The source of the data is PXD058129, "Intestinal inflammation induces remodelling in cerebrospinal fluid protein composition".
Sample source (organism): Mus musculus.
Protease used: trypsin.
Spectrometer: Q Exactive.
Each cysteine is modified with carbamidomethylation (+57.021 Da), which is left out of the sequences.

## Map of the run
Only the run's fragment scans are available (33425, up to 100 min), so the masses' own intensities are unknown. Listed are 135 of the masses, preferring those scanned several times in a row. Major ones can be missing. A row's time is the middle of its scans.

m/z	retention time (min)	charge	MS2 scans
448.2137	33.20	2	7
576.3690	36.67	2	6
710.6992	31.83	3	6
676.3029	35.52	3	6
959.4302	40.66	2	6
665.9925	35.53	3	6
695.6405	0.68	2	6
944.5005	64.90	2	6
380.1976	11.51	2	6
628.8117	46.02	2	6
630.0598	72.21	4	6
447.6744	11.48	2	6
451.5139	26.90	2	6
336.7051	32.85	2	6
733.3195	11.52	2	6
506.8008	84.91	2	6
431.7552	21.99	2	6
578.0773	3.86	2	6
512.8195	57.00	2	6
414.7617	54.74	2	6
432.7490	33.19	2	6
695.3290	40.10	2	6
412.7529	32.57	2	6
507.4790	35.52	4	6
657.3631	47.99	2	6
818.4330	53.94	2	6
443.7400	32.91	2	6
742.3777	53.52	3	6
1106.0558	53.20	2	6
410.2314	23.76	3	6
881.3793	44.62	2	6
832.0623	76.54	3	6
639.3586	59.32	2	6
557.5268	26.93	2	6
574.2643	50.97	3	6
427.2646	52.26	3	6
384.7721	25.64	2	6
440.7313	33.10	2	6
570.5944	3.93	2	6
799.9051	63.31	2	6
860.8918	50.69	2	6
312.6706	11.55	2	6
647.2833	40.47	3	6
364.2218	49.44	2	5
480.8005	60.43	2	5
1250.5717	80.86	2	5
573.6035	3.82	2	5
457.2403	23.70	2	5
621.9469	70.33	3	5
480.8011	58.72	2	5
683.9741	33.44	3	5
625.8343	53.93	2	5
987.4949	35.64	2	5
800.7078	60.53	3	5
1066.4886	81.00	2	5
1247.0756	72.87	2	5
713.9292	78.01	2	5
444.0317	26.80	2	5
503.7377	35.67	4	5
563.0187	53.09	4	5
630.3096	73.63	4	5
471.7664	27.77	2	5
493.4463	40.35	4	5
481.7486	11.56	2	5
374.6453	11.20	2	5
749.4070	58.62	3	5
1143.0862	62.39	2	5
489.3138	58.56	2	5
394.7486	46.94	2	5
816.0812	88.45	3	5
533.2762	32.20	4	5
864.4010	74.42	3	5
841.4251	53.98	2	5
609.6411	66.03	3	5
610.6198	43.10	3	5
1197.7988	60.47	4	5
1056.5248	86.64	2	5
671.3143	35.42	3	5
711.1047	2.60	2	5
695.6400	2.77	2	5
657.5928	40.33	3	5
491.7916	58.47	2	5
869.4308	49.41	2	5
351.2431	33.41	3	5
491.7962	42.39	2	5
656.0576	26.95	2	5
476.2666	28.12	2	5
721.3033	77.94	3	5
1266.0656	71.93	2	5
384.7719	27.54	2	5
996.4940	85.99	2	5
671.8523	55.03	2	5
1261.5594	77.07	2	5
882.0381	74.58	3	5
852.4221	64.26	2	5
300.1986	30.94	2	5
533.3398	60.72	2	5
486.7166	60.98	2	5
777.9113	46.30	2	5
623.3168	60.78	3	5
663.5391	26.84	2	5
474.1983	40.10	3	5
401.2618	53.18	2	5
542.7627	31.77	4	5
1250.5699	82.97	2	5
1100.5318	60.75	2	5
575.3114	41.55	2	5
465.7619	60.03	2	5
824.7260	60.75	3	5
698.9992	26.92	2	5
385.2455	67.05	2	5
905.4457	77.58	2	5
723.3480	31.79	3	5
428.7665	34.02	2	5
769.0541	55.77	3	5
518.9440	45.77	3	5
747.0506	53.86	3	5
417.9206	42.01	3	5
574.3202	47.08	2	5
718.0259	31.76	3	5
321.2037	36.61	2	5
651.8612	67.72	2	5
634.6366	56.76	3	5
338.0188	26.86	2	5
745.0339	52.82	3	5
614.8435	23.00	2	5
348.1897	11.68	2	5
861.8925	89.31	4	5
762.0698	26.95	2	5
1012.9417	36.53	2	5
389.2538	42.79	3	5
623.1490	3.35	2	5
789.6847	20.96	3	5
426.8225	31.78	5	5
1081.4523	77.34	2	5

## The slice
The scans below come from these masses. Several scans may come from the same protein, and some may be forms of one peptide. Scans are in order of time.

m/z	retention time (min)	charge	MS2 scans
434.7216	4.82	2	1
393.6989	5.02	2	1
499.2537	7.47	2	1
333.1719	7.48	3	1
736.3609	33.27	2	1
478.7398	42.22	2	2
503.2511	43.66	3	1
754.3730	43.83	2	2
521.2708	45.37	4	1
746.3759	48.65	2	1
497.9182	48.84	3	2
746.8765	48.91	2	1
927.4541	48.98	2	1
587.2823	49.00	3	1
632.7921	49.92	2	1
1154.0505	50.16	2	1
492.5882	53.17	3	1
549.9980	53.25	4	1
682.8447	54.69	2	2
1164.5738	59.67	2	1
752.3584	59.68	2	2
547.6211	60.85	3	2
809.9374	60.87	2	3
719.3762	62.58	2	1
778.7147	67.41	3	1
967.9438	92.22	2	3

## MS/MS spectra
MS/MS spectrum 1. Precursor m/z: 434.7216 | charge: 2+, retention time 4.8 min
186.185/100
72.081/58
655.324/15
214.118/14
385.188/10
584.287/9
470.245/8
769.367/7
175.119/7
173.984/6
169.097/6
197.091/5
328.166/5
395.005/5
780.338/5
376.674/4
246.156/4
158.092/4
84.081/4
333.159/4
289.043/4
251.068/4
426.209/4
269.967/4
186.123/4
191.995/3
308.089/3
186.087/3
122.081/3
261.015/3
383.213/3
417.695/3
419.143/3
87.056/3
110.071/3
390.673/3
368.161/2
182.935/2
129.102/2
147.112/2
Assignment: VNANSHAR
Reliability: very high, 99%
From: V-set and transmembrane domain-containing protein 2A (Vstm2a, Q8R0A6)
Annotated peaks:
175.119,y1
246.156,y2
383.213,y3
470.245,y4
584.287,y5
655.324,y6
328.166,y6++
769.367,y7
385.188,y7++
214.118,b2
158.092,y1-NH3
376.674,y7-NH3++
197.091,b2-NH3
186.123,a2
426.209,prec-NH3++
186.087,internal NA
72.081,imm(V)
87.056,imm(N)
110.071,imm(H)

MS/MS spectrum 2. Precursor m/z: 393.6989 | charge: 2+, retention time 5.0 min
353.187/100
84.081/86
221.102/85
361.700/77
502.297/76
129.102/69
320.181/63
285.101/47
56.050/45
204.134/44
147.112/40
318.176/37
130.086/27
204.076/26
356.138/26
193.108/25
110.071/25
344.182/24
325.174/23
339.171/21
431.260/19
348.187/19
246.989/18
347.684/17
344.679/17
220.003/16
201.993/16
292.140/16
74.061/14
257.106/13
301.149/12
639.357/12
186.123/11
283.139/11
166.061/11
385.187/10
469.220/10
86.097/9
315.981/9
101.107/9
Assignment: M(+15.99)HAINGK
Reliability: very high, 99%
From: Ceruloplasmin (Cp, Q61147) (or a close relative)
Annotated peaks:
147.112,y1
204.134,y2
318.176,y3
431.260,y4
502.297,y5
639.357,y6
320.181,y6++
285.101,b2
356.138,b3
469.220,b4
129.102,y1-H2O
130.086,y1-NH3
186.123,y2-H2O
301.149,y3-NH3
221.102,b2-CH4SO
292.140,b3-CH4SO
257.106,a2
361.700,prec-CH4SO++
385.187,prec-NH3++
84.081,imm(K-NH3)
86.097,imm(L/I)
101.107,imm(K)
110.071,imm(H)

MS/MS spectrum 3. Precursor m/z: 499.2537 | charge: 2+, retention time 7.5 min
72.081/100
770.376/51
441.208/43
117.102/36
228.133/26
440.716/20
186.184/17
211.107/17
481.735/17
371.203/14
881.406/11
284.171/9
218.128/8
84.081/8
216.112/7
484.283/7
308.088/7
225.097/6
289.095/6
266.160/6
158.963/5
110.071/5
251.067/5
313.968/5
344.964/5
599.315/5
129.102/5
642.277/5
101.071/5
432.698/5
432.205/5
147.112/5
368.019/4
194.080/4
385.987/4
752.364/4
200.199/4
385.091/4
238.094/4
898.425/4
Assignment: VQGNDISHK
Reliability: high, 90%
From: V-set and transmembrane domain-containing protein 2A (Vstm2a, Q8R0A6)
Annotated peaks:
147.112,y1
284.171,y2
371.203,y3
484.283,y4
599.315,y5
770.376,y7
898.425,y8
228.133,b2
129.102,y1-H2O
266.160,y2-H2O
752.364,y7-H2O
881.406,y8-NH3
440.716,y8-H2O++
441.208,y8-NH3++
211.107,b2-NH3
225.097,internal SH
72.081,imm(V)
84.081,imm(K-NH3)
101.071,imm(Q)
110.071,imm(H)

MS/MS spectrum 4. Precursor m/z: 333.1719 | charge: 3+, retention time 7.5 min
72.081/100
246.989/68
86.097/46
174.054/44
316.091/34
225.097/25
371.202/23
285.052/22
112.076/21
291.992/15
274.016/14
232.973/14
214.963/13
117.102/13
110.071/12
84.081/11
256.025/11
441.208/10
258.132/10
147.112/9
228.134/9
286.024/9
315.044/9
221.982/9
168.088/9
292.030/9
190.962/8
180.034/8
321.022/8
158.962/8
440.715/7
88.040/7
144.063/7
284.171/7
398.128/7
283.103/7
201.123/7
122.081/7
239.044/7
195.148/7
The same neutral mass as scan 3, at another charge and at about the same time. Shared peaks include scan 3's b2, y1, y2 and y3.
Assignment: VQGNDISHK
Reliability: high, 90%
From: V-set and transmembrane domain-containing protein 2A (Vstm2a, Q8R0A6)
Annotated peaks:
147.112,y1
284.171,y2
371.202,y3
228.134,b2
440.715,y8-H2O++
441.208,y8-NH3++
72.081,imm(V)
84.081,imm(K-NH3)
86.097,imm(L/I)
88.040,imm(D)
110.071,imm(H)

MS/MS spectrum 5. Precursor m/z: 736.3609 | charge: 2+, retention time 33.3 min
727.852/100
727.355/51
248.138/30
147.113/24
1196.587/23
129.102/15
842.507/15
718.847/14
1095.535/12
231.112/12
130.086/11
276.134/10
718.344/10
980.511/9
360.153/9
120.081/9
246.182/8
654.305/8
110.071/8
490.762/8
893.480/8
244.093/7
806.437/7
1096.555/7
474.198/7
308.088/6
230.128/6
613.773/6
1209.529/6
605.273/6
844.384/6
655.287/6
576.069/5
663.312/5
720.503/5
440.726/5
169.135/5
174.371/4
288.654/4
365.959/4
Assignment: QFTDSSFREQVK
Reliability: very high, 99%
From: Ceruloplasmin (Cp, Q61147)
Annotated peaks:
147.113,y1
246.182,y2
806.437,y6
893.480,y7
980.511,y8
490.762,y8++
1095.535,y9
1196.587,y10
276.134,b2
613.773,b10++
663.312,b11++
129.102,y1-H2O
130.086,y1-NH3
360.153,b3-NH3
474.198,b4-H2O
1209.529,b10-NH3
605.273,b10-NH3++
654.305,b11-H2O++
248.138,a2
727.355,prec-H2O++
727.852,prec-NH3++
120.081,imm(F)

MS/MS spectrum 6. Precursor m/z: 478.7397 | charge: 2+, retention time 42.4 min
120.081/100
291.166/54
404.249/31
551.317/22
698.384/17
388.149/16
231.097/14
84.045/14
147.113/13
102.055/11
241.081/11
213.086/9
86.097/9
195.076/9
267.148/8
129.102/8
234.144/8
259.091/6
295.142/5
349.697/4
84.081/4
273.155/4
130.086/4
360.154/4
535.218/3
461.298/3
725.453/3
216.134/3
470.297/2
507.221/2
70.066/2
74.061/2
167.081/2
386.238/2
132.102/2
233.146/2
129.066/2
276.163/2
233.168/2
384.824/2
Assignment: EEFFIGSK
Reliability: very high, 99%
From: Ceruloplasmin (Cp, Q61147)
Annotated peaks:
147.113,y1
234.144,y2
291.166,y3
404.249,y4
551.317,y5
276.163,y5++
698.384,y6
349.697,y6++
259.091,b2
129.102,y1-H2O
130.086,y1-NH3
216.134,y2-H2O
273.155,y3-H2O
386.238,y4-H2O
241.081,b2-H2O
388.149,b3-H2O
535.218,b4-H2O
102.055,a1
231.097,a2
267.148,internal FF-CO
295.142,internal FF
84.045,imm(E-H2O)
84.081,imm(K-NH3)
86.097,imm(L/I)
120.081,imm(F)

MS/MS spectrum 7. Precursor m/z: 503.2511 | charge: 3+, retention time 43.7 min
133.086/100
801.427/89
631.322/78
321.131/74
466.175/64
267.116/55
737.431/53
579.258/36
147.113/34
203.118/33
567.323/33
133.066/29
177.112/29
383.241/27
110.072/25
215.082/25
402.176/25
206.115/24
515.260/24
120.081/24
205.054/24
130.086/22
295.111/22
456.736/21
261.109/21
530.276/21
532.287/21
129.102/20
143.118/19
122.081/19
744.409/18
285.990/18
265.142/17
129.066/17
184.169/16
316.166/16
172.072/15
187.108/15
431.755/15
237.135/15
Assignment: M(+15.99)FGNLQGLTM(+15.99)HVK
Reliability: very high, 99%
From: Ceruloplasmin (Cp, Q61147)
Annotated peaks:
147.113,y1
383.241,y3
530.276,y4
631.322,y5
316.166,y5++
744.409,y6
801.427,y7
295.111,b2
466.175,b4
579.258,b5
129.102,y1-H2O
130.086,y1-NH3
567.323,y5-CH4SO
737.431,y7-CH4SO
456.736,y8-NH3++
402.176,b4-CH4SO
515.260,b5-CH4SO
267.116,a2
172.072,internal GN
237.135,internal HV
110.072,imm(H)
120.081,imm(F)

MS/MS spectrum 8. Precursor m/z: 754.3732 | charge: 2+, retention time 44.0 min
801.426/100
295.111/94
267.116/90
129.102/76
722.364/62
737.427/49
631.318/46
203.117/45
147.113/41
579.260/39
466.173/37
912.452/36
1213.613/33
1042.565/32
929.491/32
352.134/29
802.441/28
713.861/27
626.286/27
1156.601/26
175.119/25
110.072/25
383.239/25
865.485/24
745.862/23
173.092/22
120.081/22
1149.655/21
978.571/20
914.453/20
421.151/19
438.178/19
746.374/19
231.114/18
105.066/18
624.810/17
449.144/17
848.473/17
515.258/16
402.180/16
Same neutral mass as scan 7, in a different charge state and at about the same time. Shared peaks include that scan's b2, b4, b5, y1, y3, y5 and y7.
Assignment: M(+15.99)FGNLQGLTM(+15.99)HVK
Reliability: very high, 99%
From: Ceruloplasmin (Cp, Q61147)
Annotated peaks:
147.113,y1
383.239,y3
631.318,y5
801.426,y7
929.491,y8
1042.565,y9
1156.601,y10
1213.613,y11
295.111,b2
352.134,b3
466.173,b4
579.260,b5
129.102,y1-H2O
737.427,y7-CH4SO
865.485,y8-CH4SO
912.452,y8-NH3
978.571,y9-CH4SO
231.114,b2-CH4SO
449.144,b4-NH3
515.258,b5-CH4SO
267.116,a2
438.178,a4
745.862,prec-NH3++
110.072,imm(H)
120.081,imm(F)

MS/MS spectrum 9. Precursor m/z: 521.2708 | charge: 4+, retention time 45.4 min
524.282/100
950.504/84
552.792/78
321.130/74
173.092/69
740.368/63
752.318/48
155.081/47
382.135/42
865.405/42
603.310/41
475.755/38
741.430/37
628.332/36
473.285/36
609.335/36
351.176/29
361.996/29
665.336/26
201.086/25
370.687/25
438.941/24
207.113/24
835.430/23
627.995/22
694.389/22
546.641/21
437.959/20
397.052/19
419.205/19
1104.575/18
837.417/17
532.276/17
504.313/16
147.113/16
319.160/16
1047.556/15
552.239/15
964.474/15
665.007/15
Assignment: AEDEHLGILGPPIHANVGDK
Reliability: very high, 99%
From: Ceruloplasmin (Cp, Q61147)
Annotated peaks:
147.113,y1
319.160,y3
532.276,y5
603.310,y6
740.368,y7
370.687,y7++
950.504,y9
475.755,y9++
1047.556,y10
524.282,y10++
1104.575,y11
552.792,y11++
609.335,y12++
694.389,y14++
546.641,y16+++
627.995,y18+++
201.086,b2
752.318,b7
865.405,b8
173.092,a2
155.081,internal GP
382.135,internal DEH
628.332,y18+++ isotope

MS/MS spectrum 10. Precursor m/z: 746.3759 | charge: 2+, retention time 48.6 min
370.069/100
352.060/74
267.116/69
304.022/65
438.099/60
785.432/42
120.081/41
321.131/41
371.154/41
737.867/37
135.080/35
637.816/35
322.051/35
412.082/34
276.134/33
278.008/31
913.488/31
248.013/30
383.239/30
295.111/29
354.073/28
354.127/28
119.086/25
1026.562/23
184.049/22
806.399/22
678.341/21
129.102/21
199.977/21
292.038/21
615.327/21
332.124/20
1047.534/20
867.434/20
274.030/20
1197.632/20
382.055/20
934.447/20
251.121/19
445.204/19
Compared with scan 7, this peptide measures about 15.99 Da lighter. Recurring here: scan 7's b2 and y3. Shifted by that mass: scan 7's y5 to 615.327, y7 to 785.432.
Assignment: M(+15.99)FGNLQGLTMHVK
Reliability: very high, 99%
From: Ceruloplasmin (Cp, Q61147)
Annotated peaks:
383.239,y3
615.327,y5
785.432,y7
913.488,y8
1197.632,y11
295.111,b2
129.102,y1-H2O
267.116,a2
737.867,prec-NH3++
120.081,imm(F)

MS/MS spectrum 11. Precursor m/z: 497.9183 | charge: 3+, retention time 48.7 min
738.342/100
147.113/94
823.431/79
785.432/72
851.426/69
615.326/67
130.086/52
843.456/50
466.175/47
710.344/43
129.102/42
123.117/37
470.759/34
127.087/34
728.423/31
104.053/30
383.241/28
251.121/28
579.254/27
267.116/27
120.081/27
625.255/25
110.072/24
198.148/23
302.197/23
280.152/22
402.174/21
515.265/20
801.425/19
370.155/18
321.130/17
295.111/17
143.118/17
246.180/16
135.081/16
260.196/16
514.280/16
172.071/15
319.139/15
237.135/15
Same neutral mass as scan 10, in a different charge state and at about the same time. The peaks in common include scan 10's b2, y3, y5 and y7.
Assignment: M(+15.99)FGNLQGLTMHVK
Reliability: very high, 99%
From: Ceruloplasmin (Cp, Q61147)
Annotated peaks:
147.113,y1
246.180,y2
383.241,y3
514.280,y4
615.326,y5
785.432,y7
295.111,b2
466.175,b4
579.254,b5
129.102,y1-H2O
130.086,y1-NH3
402.174,b4-CH4SO
267.116,a2
172.071,internal GN
237.135,internal HV
319.139,internal FGN
370.155,internal TMH
104.053,imm(M)
110.072,imm(H)
120.081,imm(F)

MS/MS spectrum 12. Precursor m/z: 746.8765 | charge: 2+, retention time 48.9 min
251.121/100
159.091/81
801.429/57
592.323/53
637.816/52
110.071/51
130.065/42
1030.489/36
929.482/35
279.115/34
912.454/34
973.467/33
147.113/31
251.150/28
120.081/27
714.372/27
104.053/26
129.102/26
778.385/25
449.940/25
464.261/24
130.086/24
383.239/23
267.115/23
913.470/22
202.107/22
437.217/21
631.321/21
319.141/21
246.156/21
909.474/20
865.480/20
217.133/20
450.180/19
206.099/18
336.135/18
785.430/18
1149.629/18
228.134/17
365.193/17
Assignment: MFGNLQGLTM(+15.99)HVK at M+1
Reliability: very high, 99%
From: Ceruloplasmin (Cp, Q61147)
Annotated peaks:
147.113,y1
383.239,y3
631.321,y5
801.429,y7
929.482,y8
279.115,b2
336.135,b3
450.180,b4
129.102,y1-H2O
130.086,y1-NH3
912.454,y8-NH3
1149.629,y11-CH4SO
251.121,a2
714.372,prec-CH4SO++
228.134,internal NL
319.141,internal FGN
104.053,imm(M)
110.071,imm(H)
120.081,imm(F)

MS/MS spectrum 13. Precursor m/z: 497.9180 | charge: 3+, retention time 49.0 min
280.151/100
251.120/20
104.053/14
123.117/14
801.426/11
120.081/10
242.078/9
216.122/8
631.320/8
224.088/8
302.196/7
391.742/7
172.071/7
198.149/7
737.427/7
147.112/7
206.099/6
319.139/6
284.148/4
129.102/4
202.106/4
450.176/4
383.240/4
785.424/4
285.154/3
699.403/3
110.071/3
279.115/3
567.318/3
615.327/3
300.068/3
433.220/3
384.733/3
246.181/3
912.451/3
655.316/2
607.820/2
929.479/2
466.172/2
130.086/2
Same precursor as scan 11 and at about the same time. A modification may sit on another residue here, which would move the fragments between the two sites. Recurring here: that scan's y1, y2 and y3.
Assignment: MFGNLQGLTM(+15.99)HVK
Reliability: very high, 99%
From: Ceruloplasmin (Cp, Q61147)
Annotated peaks:
147.112,y1
246.181,y2
383.240,y3
631.320,y5
801.426,y7
929.479,y8
279.115,b2
450.176,b4
129.102,y1-H2O
130.086,y1-NH3
737.427,y7-CH4SO
912.451,y8-NH3
251.120,a2
285.154,internal GNL
319.139,internal FGN
104.053,imm(M)
110.071,imm(H)
120.081,imm(F)

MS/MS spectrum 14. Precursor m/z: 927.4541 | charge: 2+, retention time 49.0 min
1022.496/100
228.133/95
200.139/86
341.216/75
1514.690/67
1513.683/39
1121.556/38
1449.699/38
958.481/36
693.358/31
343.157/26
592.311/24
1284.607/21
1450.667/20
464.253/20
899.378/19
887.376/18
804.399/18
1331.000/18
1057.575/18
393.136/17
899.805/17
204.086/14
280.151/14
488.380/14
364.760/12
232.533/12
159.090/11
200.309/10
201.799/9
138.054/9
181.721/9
Assignment: NLINDYVSNQTQGM(+15.99)IK
Reliability: very high, 99%
From: Serine protease inhibitor A3K (Serpina3k, P07759)
Annotated peaks:
464.253,y4
592.311,y5
693.358,y6
1022.496,y9
1121.556,y10
1284.607,y11
1513.683,y13
228.133,b2
341.216,b3
804.399,y7-NH3
1449.699,y13-CH4SO
200.139,a2
343.157,internal IND
393.136,internal NDY
1514.690,y13 isotope

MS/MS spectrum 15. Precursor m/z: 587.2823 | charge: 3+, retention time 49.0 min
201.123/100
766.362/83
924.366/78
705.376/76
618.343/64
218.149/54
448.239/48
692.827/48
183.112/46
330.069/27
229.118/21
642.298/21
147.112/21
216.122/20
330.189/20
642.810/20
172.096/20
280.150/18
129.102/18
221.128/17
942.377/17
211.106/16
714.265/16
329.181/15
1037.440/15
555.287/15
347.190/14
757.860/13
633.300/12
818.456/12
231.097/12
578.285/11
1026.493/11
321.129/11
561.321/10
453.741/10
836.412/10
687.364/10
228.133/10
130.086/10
Assignment: EVFTEQADLSGITEAK with a sodium ion in place of a proton (+21.982 Da); the site is not settled
Reliability: high, 90%
From: a variant or close relative of Serine protease inhibitor A3K (Serpina3k, P07759)
Annotated peaks:
147.112,y1
218.149,y2
347.190,y3
448.239,y4
561.321,y5
618.343,y6
705.376,y7
818.456,y8
1026.493,y10
642.298,y12++
692.827,y13++
766.362,y14++
229.118,b2
942.377,b8
129.102,y1-H2O
130.086,y1-NH3
329.181,y3-H2O
687.364,y7-H2O
633.300,y12-H2O++
211.106,b2-H2O
924.366,b8-H2O
1037.440,b9-H2O
201.123,a2
231.097,internal TE

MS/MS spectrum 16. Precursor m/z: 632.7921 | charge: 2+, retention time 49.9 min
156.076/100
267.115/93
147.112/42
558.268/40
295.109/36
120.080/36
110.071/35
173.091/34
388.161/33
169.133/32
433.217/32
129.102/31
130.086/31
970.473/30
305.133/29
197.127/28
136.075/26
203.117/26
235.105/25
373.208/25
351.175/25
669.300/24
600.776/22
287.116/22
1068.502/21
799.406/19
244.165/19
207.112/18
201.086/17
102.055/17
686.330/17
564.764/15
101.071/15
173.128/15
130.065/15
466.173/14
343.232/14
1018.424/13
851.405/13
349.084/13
Relative to scan 11, the neutral mass is about 227.16 Da lighter. Recurring here: that scan's b2 and b4. Moved by the same mass: that scan's y3 to 156.076 (y1 here), y4 to 287.116 (y2 here), y5 to 388.161 (y3 here), y7 to 558.268 (y5 here).
Assignment: M(+15.99)FGNLQGLTMH
Reliability: very high, 99%
From: Ceruloplasmin (Cp, Q61147)
Annotated peaks:
156.076,y1
287.116,y2
388.161,y3
558.268,y5
686.330,y6
799.406,y7
970.473,y9
295.109,b2
466.173,b4
669.300,y6-NH3
267.115,a2
101.071,imm(Q)
110.071,imm(H)
120.080,imm(F)

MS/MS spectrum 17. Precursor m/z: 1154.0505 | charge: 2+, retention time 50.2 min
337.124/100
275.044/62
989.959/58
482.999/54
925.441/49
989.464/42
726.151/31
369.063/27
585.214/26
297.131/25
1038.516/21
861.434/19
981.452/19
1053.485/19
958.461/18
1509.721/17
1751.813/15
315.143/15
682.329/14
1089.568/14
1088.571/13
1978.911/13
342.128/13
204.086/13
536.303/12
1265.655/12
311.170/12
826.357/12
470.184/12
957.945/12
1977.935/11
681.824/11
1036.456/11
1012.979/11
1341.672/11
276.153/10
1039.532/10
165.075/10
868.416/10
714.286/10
Assignment: LSQPEDQDQINIGNAM(+15.99)FIEK at M+1
Reliability: high, 90%
From: Serine protease inhibitor A3K (Serpina3k, P07759) (or a close relative)
Annotated peaks:
276.153,y2
536.303,y4
868.416,y7
925.441,y8
1038.516,y9
1265.655,y11
1751.813,y15
1977.935,y17
989.464,y17++
1053.485,y18++
861.434,y8-CH4SO
1088.571,y10-CH4SO
311.170,b3-H2O
342.128,internal PED
470.184,internal QPED
585.214,internal PEDQD
989.959,y17++ isotope
1089.568,y10-CH4SO isotope

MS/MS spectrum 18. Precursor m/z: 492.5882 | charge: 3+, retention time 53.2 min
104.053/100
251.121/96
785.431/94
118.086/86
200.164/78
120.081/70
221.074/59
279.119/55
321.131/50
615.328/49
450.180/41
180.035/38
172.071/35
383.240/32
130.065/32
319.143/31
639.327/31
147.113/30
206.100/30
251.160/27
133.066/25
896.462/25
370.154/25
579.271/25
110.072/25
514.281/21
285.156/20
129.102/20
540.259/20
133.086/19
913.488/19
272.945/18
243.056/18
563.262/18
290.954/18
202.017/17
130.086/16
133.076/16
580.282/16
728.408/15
Against scan 13, the neutral mass is about 15.99 Da lighter. Shared peaks include scan 13's b2, b4, y1 and y3. Shifted by that mass: scan 13's y5 to 615.328, y7 to 785.431, y8 to 913.488.
Assignment: MFGNLQGLTMHVK
Reliability: very high, 99%
From: Ceruloplasmin (Cp, Q61147)
Annotated peaks:
147.113,y1
383.240,y3
514.281,y4
615.328,y5
728.408,y6
785.431,y7
913.488,y8
279.119,b2
450.180,b4
563.262,b5
129.102,y1-H2O
130.086,y1-NH3
896.462,y8-NH3
251.121,a2
172.071,internal GN
285.156,internal GNL
370.154,internal TMH
104.053,imm(M)
110.072,imm(H)
120.081,imm(F)

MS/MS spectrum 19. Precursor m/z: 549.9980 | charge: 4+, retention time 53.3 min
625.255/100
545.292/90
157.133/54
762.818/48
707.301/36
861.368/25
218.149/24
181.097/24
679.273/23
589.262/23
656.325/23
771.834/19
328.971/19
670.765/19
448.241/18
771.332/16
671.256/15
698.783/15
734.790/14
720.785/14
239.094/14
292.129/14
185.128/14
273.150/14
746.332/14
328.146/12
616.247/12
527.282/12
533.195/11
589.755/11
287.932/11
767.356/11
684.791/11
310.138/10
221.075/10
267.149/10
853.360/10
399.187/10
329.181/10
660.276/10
Assignment: ALYQTEAFTADFQQPTEAK, carrying a calcium ion in place of two protons (+37.947 Da) at an undetermined site
Reliability: low, 40%
From: Serine protease inhibitor A3K (Serpina3k, P07759), if the peptide is right
Annotated peaks:
218.149,y2
448.241,y4
545.292,y5
273.150,y5++
861.368,y15++
185.128,b2
329.181,y3-H2O
527.282,y5-H2O
656.325,y6-NH3
157.133,a2
399.187,internal PTEA

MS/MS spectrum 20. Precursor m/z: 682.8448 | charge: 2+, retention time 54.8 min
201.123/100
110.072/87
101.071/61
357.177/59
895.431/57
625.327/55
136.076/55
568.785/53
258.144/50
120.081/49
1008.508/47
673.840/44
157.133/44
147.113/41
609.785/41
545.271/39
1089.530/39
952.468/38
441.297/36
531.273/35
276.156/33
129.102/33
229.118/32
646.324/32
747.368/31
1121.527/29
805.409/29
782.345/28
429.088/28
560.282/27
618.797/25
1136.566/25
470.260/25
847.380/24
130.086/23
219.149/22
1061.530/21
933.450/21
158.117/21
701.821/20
Assignment: DLQILAEFHEK and a sodium ion in place of a proton (+21.982 Da), position not fixed by the fragments
Reliability: high, 90%
From: Serine protease inhibitor A3K (Serpina3k, P07759) (or a close relative)
Annotated peaks:
147.113,y1
276.156,y2
560.282,y4
782.345,y6
895.431,y7
1008.508,y8
1136.566,y9
568.785,y9++
625.327,y10++
229.118,b2
357.177,b3
470.260,b4
805.409,b7
952.468,b8
1089.530,b9
545.271,b9++
609.785,b10++
129.102,y1-H2O
130.086,y1-NH3
258.144,y2-H2O
201.123,a2
1061.530,a9
673.840,prec-H2O++
101.071,imm(Q)
110.072,imm(H)
120.081,imm(F)

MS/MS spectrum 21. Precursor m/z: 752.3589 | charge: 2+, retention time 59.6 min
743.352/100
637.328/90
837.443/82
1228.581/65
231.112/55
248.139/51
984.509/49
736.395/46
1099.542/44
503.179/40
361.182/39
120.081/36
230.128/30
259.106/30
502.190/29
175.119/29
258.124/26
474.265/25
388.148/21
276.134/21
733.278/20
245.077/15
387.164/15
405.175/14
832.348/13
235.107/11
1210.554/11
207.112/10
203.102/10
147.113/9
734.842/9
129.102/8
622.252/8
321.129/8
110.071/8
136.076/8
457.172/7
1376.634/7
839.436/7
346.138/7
Assignment: QFEDFTVYLGER
Reliability: very high, 99%
From: Ceruloplasmin (Cp, Q61147)
Annotated peaks:
175.119,y1
361.182,y3
474.265,y4
637.328,y5
736.395,y6
837.443,y7
984.509,y8
1099.542,y9
1228.581,y10
276.134,b2
405.175,b3
258.124,b2-H2O
259.106,b2-NH3
387.164,b3-H2O
388.148,b3-NH3
502.190,b4-H2O
503.179,b4-NH3
248.139,a2
743.352,prec-H2O++
245.077,internal ED
120.081,imm(F)
136.076,imm(Y)

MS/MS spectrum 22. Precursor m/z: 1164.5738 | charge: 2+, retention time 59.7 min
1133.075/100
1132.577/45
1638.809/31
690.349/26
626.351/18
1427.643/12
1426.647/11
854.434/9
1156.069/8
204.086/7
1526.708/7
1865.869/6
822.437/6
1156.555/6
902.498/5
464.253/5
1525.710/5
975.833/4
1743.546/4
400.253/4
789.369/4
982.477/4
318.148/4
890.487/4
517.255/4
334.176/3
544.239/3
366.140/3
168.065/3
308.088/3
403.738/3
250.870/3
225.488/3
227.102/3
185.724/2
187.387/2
Assignment: FSIASDYRLEEDVLPEM(+15.99)GIK
Reliability: moderate, 80%
Alternatives: FSIASN(+0.98)YRLEEDVLPEM(+15.99)GIK (very low, 5%)
From: Serine protease inhibitor A3K (Serpina3k, P07759) (or a close relative), if the peptide is right
Annotated peaks for the leading candidate:
464.253,y4
690.349,y6
902.498,y8
854.434,y14++
1426.647,b12
1525.710,b13
1638.809,b14
400.253,y4-CH4SO
626.351,y6-CH4SO
822.437,y14-CH4SO++
982.477,y17-NH3++
1132.577,prec-CH4SO++
1156.069,prec-NH3++
318.148,internal M(+15.99)GI
544.239,internal PEM(+15.99)GI
1133.075,prec-CH4SO++ isotope
1427.643,b12 isotope
1526.708,b13 isotope

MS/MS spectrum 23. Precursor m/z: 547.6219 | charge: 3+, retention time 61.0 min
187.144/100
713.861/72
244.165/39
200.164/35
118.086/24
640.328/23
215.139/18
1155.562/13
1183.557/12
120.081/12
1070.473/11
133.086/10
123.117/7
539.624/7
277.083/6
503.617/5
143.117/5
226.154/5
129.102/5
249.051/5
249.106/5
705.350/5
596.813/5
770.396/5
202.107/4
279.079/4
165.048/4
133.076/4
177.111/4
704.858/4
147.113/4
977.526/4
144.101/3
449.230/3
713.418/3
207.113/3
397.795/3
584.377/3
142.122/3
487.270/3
Assignment: TLFSSQIEELNLPK + a sodium ion in place of a proton (+21.982 Da) (site open)
Reliability: high, 90%
From: a variant or close relative of Serine protease inhibitor A3K (Serpina3k, P07759)
Annotated peaks:
147.113,y1
244.165,y2
584.377,y5
713.418,y6
977.526,y8
596.813,y10++
640.328,y11++
713.861,y12++
770.396,y13++
215.139,b2
129.102,y1-H2O
226.154,y2-H2O
704.858,y12-H2O++
705.350,y12-NH3++
187.144,a2
120.081,imm(F)

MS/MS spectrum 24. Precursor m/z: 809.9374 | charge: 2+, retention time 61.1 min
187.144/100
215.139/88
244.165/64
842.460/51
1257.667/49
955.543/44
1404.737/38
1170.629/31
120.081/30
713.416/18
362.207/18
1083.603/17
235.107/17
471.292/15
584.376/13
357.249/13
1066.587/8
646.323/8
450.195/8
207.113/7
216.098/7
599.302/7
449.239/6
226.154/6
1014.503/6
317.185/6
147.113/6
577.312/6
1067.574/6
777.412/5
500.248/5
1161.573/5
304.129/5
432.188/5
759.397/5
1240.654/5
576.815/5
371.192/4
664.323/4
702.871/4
Against scan 23, the neutral mass is about 21.98 Da lighter. Recurring here: that scan's b2, y1, y2, y5 and y6. Shifted by that mass, divided by the ion's charge: that scan's y8 to 955.543, y12++ to 702.871.
Assignment: TLFSSQIEELNLPK
Reliability: very high, 99%
From: a variant or close relative of Serine protease inhibitor A3K (Serpina3k, P07759)
Annotated peaks:
147.113,y1
244.165,y2
357.249,y3
471.292,y4
584.376,y5
713.416,y6
842.460,y7
955.543,y8
1083.603,y9
1170.629,y10
1257.667,y11
1404.737,y12
702.871,y12++
215.139,b2
362.207,b3
449.239,b4
664.323,b6
777.412,b7
226.154,y2-H2O
576.815,y10-H2O++
577.312,y10-NH3++
646.323,b6-H2O
759.397,b7-H2O
187.144,a2
207.113,internal FS-CO
216.098,internal SQ
235.107,internal FS
371.192,internal QIE
450.195,internal FSSQ
120.081,imm(F)

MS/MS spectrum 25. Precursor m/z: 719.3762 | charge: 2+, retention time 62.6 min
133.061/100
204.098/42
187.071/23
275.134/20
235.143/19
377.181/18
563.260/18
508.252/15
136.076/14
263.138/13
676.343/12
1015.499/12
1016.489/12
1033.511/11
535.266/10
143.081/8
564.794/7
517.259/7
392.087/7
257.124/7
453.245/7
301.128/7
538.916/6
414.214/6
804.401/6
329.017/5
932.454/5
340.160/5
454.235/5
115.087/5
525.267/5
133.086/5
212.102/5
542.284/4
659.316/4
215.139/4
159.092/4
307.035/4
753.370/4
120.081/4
Assignment: unknown

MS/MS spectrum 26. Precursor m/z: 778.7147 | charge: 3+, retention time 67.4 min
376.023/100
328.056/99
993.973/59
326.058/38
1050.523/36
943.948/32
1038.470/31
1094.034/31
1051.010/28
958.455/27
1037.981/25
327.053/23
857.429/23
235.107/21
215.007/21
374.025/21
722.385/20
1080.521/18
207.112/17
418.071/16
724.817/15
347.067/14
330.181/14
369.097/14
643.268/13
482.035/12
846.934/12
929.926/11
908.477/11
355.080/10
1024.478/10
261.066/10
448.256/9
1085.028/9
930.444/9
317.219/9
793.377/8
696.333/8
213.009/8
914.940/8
Assignment: FSIASDYRLEEDVLPEMGIK with a sodium ion in place of a proton (+21.982 Da); the site is not settled
Reliability: high, 90%
From: Serine protease inhibitor A3K (Serpina3k, P07759) (or a close relative)
Annotated peaks:
317.219,y3
448.256,y4
914.940,y15++
958.455,y16++
993.973,y17++
1050.523,y18++
1094.034,y19++
235.107,b2
643.268,b6
724.817,b12++
943.948,b16++
1037.981,b18++
1085.028,y19-H2O++
330.181,b3-H2O
207.112,a2

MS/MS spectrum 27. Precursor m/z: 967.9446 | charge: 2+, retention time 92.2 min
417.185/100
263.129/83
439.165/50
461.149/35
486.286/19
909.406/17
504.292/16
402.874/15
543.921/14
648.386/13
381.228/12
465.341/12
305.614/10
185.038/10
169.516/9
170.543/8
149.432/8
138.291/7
Assignment: no reliable match

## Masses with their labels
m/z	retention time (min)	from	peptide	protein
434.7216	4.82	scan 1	VNANSHAR	Vstm2a
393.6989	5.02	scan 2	M(+15.99)HAINGK	Cp (or a close relative)
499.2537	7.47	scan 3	VQGNDISHK	Vstm2a
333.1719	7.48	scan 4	VQGNDISHK	Vstm2a
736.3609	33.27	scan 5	QFTDSSFREQVK	Cp
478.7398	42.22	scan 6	EEFFIGSK	Cp
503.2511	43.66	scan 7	M(+15.99)FGNLQGLTM(+15.99)HVK	Cp
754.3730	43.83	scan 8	M(+15.99)FGNLQGLTM(+15.99)HVK	Cp
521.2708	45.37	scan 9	AEDEHLGILGPPIHANVGDK	Cp
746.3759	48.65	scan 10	M(+15.99)FGNLQGLTMHVK	Cp
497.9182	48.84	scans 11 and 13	M(+15.99)FGNLQGLTMHVK	Cp
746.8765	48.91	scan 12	MFGNLQGLTM(+15.99)HVK at M+1	Cp
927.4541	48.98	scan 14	NLINDYVSNQTQGM(+15.99)IK	Serpina3k
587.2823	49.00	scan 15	EVFTEQADLSGITEAK with a sodium ion in place of a proton (+21.982 Da); the site is not settled	a variant or close relative of Serpina3k
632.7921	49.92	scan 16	M(+15.99)FGNLQGLTMH	Cp
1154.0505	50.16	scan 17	LSQPEDQDQINIGNAM(+15.99)FIEK at M+1	Serpina3k (or a close relative)
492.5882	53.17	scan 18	MFGNLQGLTMHVK	Cp
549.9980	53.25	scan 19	ALYQTEAFTADFQQPTEAK and a calcium ion in place of two protons (+37.947 Da), position not fixed by the fragments (only a guess)	Serpina3k, if the peptide is right
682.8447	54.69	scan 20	DLQILAEFHEK with a sodium ion in place of a proton (+21.982 Da) (unlocalised)	Serpina3k (or a close relative)
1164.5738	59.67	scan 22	FSIASDYRLEEDVLPEM(+15.99)GIK (uncertain)	Serpina3k (or a close relative), if the peptide is right
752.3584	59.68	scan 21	QFEDFTVYLGER	Cp
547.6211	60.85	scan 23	TLFSSQIEELNLPK + a sodium ion in place of a proton (+21.982 Da) (site open)	a variant or close relative of Serpina3k
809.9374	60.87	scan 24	TLFSSQIEELNLPK	a variant or close relative of Serpina3k
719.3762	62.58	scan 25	unassigned	-
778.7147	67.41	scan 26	FSIASDYRLEEDVLPEMGIK plus a sodium ion in place of a proton (+21.982 Da), site not determined	Serpina3k (or a close relative)
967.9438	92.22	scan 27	unassigned	-

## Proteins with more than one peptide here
- Scans 1, 3 and 4: 2 peptides of V-set and transmembrane domain-containing protein 2A (Vstm2a, Q8R0A6). These scans cover residues 103-111 and 148-155 of its 236 residues.
- Scans 2, 5, 6, 7, 8, 9, 10, 11, 12, 13, 16, 18 and 21: 7 peptides of Ceruloplasmin (Cp, Q61147). These scans cover residues 716-727, 766-773, 781-792, 795-814 and 953-972 of its 1061 residues. 1 of the peptides could also come from a close relative.
- Scans 14, 15, 17, 20, 23, 24 and 26: 6 peptides of Serine protease inhibitor A3K (Serpina3k, P07759) or of its close relatives. Scans 19 and 22 may belong here too.